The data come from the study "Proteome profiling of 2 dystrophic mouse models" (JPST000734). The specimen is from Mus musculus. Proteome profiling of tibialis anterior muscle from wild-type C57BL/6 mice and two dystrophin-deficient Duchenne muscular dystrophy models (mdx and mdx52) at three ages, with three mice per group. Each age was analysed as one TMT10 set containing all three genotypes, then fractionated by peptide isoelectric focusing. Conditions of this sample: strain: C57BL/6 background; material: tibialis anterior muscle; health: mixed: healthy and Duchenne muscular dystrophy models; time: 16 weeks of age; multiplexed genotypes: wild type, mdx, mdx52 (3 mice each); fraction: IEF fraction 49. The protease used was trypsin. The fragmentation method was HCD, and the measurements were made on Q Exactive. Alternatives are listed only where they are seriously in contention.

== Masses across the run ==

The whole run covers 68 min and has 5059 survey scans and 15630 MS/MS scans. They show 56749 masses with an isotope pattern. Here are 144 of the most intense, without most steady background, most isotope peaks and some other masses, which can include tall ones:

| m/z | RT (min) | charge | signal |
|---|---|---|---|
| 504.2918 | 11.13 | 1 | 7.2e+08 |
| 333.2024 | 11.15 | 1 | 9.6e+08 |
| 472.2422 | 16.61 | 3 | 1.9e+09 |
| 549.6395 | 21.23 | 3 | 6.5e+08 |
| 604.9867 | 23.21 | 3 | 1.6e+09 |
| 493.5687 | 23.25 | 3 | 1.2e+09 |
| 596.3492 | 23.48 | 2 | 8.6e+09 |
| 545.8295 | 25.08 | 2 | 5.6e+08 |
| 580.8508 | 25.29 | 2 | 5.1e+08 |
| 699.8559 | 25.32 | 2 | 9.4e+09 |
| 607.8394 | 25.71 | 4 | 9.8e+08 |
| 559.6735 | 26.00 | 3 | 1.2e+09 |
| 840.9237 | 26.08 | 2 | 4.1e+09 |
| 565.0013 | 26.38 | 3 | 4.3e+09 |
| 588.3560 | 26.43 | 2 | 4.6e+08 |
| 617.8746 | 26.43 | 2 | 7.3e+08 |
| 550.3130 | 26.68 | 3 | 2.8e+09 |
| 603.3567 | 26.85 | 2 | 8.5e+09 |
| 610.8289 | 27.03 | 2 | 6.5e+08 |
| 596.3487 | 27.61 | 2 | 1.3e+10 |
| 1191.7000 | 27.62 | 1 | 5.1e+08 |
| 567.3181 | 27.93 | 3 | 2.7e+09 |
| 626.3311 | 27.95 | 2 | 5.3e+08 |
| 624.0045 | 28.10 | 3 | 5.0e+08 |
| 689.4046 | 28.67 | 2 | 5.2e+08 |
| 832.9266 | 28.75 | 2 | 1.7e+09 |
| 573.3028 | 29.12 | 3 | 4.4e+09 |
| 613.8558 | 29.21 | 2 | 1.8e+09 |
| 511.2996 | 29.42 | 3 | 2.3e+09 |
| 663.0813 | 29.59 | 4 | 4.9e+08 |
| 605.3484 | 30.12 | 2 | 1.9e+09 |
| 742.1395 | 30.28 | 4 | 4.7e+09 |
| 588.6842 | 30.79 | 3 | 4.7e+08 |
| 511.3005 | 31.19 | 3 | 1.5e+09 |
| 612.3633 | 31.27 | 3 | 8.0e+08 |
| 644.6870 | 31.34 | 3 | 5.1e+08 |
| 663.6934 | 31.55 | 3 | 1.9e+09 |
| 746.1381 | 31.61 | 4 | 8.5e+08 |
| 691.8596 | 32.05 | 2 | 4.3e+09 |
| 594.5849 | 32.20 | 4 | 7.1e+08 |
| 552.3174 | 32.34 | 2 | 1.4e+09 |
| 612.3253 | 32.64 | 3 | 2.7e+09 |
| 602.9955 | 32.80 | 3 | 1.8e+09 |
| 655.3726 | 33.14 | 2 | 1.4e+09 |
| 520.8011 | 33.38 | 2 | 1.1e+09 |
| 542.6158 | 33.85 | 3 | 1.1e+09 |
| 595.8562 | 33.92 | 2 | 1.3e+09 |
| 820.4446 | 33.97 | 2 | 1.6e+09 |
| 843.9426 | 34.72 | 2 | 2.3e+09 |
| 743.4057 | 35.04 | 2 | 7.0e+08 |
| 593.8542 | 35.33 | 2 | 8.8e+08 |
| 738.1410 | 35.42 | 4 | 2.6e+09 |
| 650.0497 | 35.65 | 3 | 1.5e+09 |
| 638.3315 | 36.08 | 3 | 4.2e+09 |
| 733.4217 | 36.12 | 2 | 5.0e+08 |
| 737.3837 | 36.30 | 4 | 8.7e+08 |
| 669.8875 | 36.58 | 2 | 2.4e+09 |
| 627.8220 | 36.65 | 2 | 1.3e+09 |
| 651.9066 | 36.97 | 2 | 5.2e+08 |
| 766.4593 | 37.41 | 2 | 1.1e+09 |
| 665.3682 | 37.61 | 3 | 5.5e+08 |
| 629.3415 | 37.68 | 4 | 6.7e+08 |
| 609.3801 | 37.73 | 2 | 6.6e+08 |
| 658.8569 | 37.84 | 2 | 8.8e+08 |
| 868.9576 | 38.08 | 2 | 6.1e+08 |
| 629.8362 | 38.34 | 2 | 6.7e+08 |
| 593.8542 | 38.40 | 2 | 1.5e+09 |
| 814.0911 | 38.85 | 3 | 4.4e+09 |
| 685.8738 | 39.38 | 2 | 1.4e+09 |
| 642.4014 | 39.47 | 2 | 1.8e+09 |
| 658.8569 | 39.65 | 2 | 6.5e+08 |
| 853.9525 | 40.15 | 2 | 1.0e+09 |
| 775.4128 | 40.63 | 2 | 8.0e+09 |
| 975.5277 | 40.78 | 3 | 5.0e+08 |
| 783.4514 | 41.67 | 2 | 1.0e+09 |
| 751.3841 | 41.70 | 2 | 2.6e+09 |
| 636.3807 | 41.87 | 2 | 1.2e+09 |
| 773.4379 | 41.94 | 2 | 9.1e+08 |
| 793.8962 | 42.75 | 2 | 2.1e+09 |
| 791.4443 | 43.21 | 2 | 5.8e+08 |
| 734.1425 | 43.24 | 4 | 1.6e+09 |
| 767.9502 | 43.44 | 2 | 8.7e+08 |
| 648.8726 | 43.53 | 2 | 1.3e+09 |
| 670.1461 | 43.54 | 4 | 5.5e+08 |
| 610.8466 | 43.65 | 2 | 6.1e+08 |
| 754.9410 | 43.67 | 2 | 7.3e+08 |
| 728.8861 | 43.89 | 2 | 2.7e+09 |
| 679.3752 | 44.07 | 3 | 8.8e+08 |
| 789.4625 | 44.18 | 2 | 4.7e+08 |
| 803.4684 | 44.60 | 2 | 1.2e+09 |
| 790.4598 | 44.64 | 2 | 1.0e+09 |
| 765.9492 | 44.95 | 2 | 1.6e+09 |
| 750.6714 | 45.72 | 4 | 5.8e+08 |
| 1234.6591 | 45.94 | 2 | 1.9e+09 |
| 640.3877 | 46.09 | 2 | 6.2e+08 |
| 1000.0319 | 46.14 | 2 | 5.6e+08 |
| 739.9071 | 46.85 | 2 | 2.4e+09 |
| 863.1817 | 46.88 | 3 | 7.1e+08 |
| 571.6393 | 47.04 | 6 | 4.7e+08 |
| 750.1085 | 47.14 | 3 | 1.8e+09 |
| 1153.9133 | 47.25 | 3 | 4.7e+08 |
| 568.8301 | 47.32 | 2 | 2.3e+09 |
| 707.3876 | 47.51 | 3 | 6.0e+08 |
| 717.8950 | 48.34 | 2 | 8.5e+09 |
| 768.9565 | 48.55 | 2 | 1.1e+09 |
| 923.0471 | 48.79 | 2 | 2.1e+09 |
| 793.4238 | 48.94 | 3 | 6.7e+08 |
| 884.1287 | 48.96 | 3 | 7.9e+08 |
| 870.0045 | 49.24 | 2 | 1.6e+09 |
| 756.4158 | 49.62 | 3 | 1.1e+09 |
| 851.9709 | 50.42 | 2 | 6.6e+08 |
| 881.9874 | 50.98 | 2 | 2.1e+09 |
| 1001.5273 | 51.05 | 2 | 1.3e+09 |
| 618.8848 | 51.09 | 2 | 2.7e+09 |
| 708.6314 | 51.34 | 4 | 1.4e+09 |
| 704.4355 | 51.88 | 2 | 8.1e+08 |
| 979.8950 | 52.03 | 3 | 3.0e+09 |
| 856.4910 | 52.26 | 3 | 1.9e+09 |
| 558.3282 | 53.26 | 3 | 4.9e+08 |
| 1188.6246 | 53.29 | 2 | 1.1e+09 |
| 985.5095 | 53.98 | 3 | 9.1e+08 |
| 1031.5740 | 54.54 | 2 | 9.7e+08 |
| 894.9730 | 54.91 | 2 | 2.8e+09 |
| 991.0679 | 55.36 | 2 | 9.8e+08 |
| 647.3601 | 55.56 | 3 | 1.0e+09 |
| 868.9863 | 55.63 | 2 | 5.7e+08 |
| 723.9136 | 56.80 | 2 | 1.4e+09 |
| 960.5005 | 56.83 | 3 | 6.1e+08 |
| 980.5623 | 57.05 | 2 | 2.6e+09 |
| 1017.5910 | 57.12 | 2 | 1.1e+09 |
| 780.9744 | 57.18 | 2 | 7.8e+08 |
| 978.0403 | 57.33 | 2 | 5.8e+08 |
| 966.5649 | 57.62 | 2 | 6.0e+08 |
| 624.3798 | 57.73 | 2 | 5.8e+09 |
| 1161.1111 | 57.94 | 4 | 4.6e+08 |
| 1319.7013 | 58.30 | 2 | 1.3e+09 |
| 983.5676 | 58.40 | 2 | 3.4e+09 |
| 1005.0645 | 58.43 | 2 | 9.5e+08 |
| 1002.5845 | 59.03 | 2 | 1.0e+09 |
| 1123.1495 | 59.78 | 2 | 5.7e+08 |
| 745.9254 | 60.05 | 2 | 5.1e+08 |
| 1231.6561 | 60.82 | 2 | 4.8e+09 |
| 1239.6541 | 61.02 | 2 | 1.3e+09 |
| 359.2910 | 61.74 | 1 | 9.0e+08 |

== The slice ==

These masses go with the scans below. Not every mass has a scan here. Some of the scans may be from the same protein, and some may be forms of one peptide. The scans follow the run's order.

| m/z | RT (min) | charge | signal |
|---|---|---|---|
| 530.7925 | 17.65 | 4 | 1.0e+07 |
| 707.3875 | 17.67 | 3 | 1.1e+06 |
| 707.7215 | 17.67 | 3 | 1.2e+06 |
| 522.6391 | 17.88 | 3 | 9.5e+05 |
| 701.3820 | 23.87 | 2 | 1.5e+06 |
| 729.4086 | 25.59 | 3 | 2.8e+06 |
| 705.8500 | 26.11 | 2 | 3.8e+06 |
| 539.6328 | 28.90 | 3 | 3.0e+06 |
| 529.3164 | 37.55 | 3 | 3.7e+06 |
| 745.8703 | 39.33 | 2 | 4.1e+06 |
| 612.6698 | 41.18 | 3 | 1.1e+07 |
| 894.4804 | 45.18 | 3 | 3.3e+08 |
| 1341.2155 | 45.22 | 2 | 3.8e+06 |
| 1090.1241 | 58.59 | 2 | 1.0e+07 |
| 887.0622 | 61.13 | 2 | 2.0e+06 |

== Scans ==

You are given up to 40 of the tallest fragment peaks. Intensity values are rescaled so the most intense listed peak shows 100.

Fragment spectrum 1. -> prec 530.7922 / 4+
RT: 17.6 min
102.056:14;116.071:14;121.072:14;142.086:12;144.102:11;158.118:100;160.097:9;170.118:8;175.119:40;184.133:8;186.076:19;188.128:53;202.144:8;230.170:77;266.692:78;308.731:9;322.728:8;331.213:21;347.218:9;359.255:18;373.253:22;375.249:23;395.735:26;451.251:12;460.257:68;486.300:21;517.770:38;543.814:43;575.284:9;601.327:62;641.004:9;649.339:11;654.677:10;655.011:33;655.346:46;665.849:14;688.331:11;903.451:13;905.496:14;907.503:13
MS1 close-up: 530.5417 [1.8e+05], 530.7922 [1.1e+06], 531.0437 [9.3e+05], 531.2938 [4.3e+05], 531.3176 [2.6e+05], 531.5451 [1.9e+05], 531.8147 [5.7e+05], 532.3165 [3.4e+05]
Peak labels:
- y1+, 175.12
- y2++, 266.69
- y3++, 331.21
- y4++, 395.74
- y5++, 460.26
- y6++, 517.77
- y7++, 575.28
- y9++, 688.33
- b2++, 322.73
- b3++, 373.25
- b5++, 486.30
- b6++, 543.81
- b7++, 601.33
- b8++, 665.85
- y5-H2O++, 451.25
- immonium E, 102.06
- whole tag, 230.17
Putative peptide: [TMT6plex]-GK[TMT6plex]TPEDDEEEK[TMT6plex]R (prob. 99%)

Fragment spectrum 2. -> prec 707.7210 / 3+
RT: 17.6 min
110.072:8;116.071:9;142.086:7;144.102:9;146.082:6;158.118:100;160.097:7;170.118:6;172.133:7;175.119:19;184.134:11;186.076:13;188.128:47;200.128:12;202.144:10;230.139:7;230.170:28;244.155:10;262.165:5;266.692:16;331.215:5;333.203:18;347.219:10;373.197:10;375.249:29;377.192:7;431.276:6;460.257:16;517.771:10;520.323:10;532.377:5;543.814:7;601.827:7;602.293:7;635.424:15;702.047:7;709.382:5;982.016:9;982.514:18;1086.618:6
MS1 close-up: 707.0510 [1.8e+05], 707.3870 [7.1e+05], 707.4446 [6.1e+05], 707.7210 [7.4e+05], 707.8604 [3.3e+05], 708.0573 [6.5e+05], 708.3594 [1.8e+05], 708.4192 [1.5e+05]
Peak labels:
- y1+, 175.12
- y2+, 532.38
- y2++, 266.69
- y3++, 331.22
- y5++, 460.26
- y6++, 517.77
- b6+, 1086.62
- b6++, 543.81
- whole tag, 230.17
Putative peptide: [TMT6plex]-GK[TMT6plex]TPEDDEEEK[TMT6plex]R picked at isotope +1 (prob. 65%)

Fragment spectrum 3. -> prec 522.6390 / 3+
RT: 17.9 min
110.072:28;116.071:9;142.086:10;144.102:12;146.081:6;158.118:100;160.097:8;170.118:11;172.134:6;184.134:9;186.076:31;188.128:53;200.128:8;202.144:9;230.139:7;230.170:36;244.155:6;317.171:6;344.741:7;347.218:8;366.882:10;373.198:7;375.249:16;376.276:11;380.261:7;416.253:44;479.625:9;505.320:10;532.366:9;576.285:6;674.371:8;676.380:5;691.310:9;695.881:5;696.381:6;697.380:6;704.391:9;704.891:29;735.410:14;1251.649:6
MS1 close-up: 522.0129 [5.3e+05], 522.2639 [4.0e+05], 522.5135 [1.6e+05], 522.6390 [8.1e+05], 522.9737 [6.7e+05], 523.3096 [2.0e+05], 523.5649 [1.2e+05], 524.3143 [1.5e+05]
Peak labels:
- y1+, 376.28
- y2+, 505.32
- y4+, 735.41
- b3++, 416.25
- y2-H2O++, 244.16
- whole tag, 230.17
Putative peptide: [TMT6plex]-K[TMT6plex]EDETEK[TMT6plex] (prob. 85%)

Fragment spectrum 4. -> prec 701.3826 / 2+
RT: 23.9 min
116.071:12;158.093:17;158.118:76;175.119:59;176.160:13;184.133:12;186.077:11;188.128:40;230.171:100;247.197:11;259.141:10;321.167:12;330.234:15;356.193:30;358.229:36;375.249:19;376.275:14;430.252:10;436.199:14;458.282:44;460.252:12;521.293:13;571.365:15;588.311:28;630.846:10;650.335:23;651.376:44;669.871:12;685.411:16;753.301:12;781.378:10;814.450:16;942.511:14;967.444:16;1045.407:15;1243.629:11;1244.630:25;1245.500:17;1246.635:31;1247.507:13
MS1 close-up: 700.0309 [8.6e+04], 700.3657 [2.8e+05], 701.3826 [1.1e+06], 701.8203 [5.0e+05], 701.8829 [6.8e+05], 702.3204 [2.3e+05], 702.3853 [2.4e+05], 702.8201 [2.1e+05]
Peak labels:
- y1+, 175.12
- y4+, 460.25
- y5+, 588.31
- b1+, 458.28
- b2+, 571.37
- b3+, 685.41
- b4+, 814.45
- b5+, 942.51
- y1-NH3+, 158.09
- y2-NH3+, 259.14
- y3-NH3+, 356.19
- whole tag, 230.17
Putative peptide: [TMT6plex]-K[Succinyl]LNEQSPTR (prob. 90%)

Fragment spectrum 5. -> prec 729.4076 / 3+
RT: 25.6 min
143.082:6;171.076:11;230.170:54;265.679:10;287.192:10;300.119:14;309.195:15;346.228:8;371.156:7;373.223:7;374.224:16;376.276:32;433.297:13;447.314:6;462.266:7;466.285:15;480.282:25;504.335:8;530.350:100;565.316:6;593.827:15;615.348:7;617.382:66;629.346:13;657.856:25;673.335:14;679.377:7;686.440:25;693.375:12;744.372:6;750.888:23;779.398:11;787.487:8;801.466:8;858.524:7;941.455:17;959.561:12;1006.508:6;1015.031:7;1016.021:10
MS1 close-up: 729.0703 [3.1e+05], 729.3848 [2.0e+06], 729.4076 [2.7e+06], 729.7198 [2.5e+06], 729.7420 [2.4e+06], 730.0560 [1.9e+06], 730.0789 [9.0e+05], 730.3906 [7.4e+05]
Peak labels:
- y1+, 376.28
- y2+, 433.30
- y3+, 530.35
- y3++, 265.68
- y5+, 686.44
- y6+, 801.47
- b1+, 287.19
- b5+, 959.56
- b5++, 480.28
- b7++, 565.32
- b8++, 593.83
- b9++, 629.35
- b10++, 657.86
- b11++, 693.38
- b12++, 750.89
- b13++, 779.40
- int. P[Oxidation]G-CO, 143.08
- int. P[Oxidation]G, 171.08
- int. GEP[Oxidation], 300.12
- whole tag, 230.17
Putative peptide: [TMT6plex]-GEK[TMT6plex]GEP[Oxidation]GGAGADGVPGK[TMT6plex] (prob. 75%)

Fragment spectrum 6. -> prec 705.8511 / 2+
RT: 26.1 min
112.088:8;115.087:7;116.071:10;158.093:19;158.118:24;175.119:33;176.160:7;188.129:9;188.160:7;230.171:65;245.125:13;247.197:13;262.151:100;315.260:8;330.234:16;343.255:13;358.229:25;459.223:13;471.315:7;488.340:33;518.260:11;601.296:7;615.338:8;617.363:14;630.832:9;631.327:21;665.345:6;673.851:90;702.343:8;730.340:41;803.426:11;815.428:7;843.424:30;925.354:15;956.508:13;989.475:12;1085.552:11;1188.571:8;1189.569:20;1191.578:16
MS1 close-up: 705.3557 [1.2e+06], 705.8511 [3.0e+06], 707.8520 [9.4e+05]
Peak labels:
- y1+, 175.12
- y2+, 262.15
- y5+, 617.36
- b1+, 358.23
- b2+, 518.26
- y1-NH3+, 158.09
- y2-NH3+, 245.13
- y8-CH4SO+, 989.48
- b3-CH4SO+, 601.30
- b4-CH4SO+, 730.34
- b5-CH4SO+, 843.42
- b6-CH4SO+, 956.51
- b7-CH4SO+, 1085.55
- a1+, 330.23
- prec-CH4SO++, 673.85
- immonium R-NH3, 112.09
- whole tag, 230.17
Putative peptide: [TMT6plex]-QC[Carbamidomethyl]M[Oxidation]EIIESR (prob. 99%)

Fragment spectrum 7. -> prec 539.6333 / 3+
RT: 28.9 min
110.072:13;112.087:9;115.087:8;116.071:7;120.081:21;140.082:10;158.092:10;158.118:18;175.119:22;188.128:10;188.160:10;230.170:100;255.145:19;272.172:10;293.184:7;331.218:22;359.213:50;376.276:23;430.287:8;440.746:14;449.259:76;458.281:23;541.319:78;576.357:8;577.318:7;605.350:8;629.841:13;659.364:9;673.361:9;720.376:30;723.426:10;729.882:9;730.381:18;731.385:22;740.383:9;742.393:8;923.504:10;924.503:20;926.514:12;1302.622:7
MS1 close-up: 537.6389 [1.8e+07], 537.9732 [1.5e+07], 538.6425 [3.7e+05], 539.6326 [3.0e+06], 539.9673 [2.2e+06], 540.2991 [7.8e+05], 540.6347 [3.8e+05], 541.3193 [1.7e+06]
Peak labels:
- y1+, 175.12
- y2+, 272.17
- y6++, 449.26
- y9++, 629.84
- b1+, 359.21
- b2+, 458.28
- b3+, 605.35
- b4+, 720.38
- b8++, 673.36
- y1-NH3+, 158.09
- y2-NH3+, 255.15
- y6-NH3++, 440.75
- a1+, 331.22
- a2+, 430.29
- immonium R-NH3, 112.09
- immonium F, 120.08
- whole tag, 230.17
Putative peptide: [TMT6plex]-EVFDND[Dehydrated]GK[TMT6plex]PR (prob. 85%)

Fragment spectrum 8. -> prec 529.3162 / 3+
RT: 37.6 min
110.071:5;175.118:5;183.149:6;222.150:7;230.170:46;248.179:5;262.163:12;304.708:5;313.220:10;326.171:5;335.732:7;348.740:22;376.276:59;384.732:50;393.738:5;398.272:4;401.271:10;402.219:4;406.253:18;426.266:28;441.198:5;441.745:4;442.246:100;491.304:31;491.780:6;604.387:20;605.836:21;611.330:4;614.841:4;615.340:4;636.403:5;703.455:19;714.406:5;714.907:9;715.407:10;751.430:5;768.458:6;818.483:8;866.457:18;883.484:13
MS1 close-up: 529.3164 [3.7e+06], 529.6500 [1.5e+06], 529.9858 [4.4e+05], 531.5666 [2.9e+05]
Peak labels:
- y1+, 376.28
- y2+, 491.30
- y3+, 604.39
- y4+, 703.46
- y5+, 818.48
- b2++, 222.15
- b5+, 768.46
- b5++, 384.73
- b6+, 883.48
- b6++, 442.25
- b7++, 491.78
- b9++, 605.84
- b2-NH3+, 426.27
- b3-NH3++, 262.16
- b4-NH3+, 636.40
- b5-NH3+, 751.43
- b6-NH3+, 866.46
- int. PLD, 326.17
- int. PLDD, 441.20
- whole tag, 230.17
Putative peptide: [TMT6plex]-GRPLDDVIDK[TMT6plex] (prob. 99%)

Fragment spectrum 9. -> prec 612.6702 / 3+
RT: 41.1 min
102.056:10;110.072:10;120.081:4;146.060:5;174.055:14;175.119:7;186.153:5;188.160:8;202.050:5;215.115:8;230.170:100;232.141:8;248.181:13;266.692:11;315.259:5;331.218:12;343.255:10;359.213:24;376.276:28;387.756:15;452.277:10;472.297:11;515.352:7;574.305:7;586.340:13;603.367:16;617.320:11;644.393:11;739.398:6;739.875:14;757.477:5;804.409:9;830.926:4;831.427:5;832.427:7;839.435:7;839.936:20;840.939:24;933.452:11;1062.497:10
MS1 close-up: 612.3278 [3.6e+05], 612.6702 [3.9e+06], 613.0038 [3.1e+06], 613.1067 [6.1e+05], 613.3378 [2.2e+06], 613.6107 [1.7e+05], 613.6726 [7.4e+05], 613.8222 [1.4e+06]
Peak labels:
- y1+, 376.28
- y2++, 266.69
- y4++, 387.76
- y5++, 452.28
- y9++, 739.40
- b1+, 359.21
- b2+, 472.30
- b3+, 586.34
- b4+, 804.41
- b5+, 933.45
- b6+, 1062.50
- y2-NH3+, 515.35
- y3-NH3+, 644.39
- y4-NH3+, 757.48
- y7-NH3++, 617.32
- immonium E, 102.06
- whole tag, 230.17
Putative peptide: [TMT6plex]-EINW[Dioxidation]EELERK[TMT6plex] (prob. 90%)

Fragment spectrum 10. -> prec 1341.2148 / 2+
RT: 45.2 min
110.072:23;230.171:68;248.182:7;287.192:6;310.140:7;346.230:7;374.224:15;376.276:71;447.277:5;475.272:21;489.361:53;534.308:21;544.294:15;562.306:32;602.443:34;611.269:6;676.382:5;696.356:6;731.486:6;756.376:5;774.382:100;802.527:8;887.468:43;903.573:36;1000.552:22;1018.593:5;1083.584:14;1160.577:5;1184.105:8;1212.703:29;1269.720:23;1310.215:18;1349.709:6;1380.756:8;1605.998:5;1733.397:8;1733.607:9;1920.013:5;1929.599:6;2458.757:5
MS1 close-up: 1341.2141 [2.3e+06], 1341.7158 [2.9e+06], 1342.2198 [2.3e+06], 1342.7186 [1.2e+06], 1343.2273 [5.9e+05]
Peak labels:
- y1+, 376.28
- y2+, 489.36
- y3+, 602.44
- y4+, 731.49
- y5+, 802.53
- y6+, 903.57
- y7+, 1018.59
- y9+, 1212.70
- y10+, 1269.72
- b1+, 287.19
- b2+, 374.22
- b3+, 475.27
- b4+, 562.31
- b6+, 774.38
- b7+, 887.47
- b8+, 1000.55
- y11-NH3+, 1380.76
- b4-H2O+, 544.29
- b6-H2O+, 756.38
- b9-CH4SO+, 1083.58
- a2+, 346.23
- a3+, 447.28
- a4+, 534.31
- int. PPD, 310.14
- int. PPDTAE, 611.27
- immonium H, 110.07
- whole tag, 230.17
Putative peptide: [TMT6plex]-GSTSPDLLM[Oxidation]HQGPPDTAEIIK[TMT6plex] (prob. 99%)

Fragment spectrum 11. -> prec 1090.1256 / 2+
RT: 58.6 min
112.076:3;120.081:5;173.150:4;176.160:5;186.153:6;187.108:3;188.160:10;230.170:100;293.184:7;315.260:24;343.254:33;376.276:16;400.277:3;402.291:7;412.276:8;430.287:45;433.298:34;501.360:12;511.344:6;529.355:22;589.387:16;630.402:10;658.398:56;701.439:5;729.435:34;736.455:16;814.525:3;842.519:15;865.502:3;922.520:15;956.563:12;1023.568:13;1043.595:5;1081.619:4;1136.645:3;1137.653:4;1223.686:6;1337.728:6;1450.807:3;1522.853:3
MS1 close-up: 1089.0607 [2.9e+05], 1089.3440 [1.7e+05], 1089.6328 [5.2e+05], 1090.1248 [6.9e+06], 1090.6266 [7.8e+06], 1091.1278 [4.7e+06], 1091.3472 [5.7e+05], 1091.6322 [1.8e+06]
Peak labels: no ion series assigned
Putative peptide: no reliable match

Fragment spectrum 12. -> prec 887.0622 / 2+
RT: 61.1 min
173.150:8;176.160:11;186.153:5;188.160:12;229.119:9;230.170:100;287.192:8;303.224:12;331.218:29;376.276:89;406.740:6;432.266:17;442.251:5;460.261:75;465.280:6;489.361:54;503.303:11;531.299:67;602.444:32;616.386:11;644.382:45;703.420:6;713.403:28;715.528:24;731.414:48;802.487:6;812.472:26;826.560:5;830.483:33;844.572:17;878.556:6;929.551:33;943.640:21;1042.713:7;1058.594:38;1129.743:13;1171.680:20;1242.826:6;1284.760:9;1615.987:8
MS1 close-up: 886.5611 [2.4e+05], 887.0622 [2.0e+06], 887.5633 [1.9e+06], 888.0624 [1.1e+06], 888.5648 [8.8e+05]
Peak labels:
- y1+, 376.28
- y2+, 489.36
- y3+, 602.44
- y4+, 715.53
- y5+, 844.57
- y6+, 943.64
- y7+, 1042.71
- y8+, 1129.74
- y9+, 1242.83
- b1+, 331.22
- b2+, 460.26
- b3+, 531.30
- b4+, 644.38
- b5+, 731.41
- b6+, 830.48
- b7+, 929.55
- b8+, 1058.59
- b9+, 1171.68
- b10+, 1284.76
- y5-H2O+, 826.56
- b2-H2O+, 442.25
- b5-H2O+, 713.40
- b6-H2O+, 812.47
- a1+, 303.22
- a2+, 432.27
- a3+, 503.30
- a4+, 616.39
- a5+, 703.42
- a6+, 802.49
- prec-NH3++, 878.56
- int. VE, 229.12
- whole tag, 230.17
Putative peptide: [TMT6plex]-TEALSVVELLLK[TMT6plex] (prob. 99%)

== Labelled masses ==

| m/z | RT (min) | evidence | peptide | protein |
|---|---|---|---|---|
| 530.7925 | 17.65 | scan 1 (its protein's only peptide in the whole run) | [TMT6plex]-GK[TMT6plex]TPEDDEEEK[TMT6plex]R | Spg7 (rests on one peptide) |
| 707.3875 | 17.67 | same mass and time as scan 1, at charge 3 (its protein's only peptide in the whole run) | [TMT6plex]-GK[TMT6plex]TPEDDEEEK[TMT6plex]R | Spg7 (rests on one peptide) |
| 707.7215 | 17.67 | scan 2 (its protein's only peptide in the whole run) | [TMT6plex]-GK[TMT6plex]TPEDDEEEK[TMT6plex]R picked at isotope +1 (uncertain) | Spg7, if the peptide is right (rests on one peptide) |
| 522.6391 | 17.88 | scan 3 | [TMT6plex]-K[TMT6plex]EDETEK[TMT6plex] | Kcnk10 |
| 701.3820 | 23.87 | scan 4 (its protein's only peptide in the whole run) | [TMT6plex]-K[Succinyl]LNEQSPTR | Sec22b (rests on one peptide) |
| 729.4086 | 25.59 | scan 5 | [TMT6plex]-GEK[TMT6plex]GEP[Oxidation]GGAGADGVPGK[TMT6plex] (uncertain) | Col3a1, if the peptide is right |
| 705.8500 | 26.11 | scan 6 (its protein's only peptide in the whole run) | [TMT6plex]-QC[Carbamidomethyl]M[Oxidation]EIIESR | Gabpb1 (rests on one peptide) |
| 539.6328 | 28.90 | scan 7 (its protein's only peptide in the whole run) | [TMT6plex]-EVFDND[Dehydrated]GK[TMT6plex]PR | Ppp3ca (rests on one peptide) |
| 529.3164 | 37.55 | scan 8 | [TMT6plex]-GRPLDDVIDK[TMT6plex] | Ecpas |
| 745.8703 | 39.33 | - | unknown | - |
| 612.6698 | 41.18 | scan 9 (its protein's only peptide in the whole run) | [TMT6plex]-EINW[Dioxidation]EELERK[TMT6plex] | Prkcq (rests on one peptide) |
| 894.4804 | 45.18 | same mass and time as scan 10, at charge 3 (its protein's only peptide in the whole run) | [TMT6plex]-GSTSPDLLM[Oxidation]HQGPPDTAEIIK[TMT6plex] | Kgd4 (rests on one peptide) |
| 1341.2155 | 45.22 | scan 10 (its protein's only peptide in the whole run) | [TMT6plex]-GSTSPDLLM[Oxidation]HQGPPDTAEIIK[TMT6plex] | Kgd4 (rests on one peptide) |
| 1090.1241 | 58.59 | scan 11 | unknown | - |
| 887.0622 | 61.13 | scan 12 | [TMT6plex]-TEALSVVELLLK[TMT6plex] | Ecpas |

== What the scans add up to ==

- Scans 8 and 12: 2 peptides of Proteasome adapter and scaffold protein ECM29 (Ecpas, Q6PDI5). These scans cover residues 1187-1196 and 1780-1791 of its 1840 residues.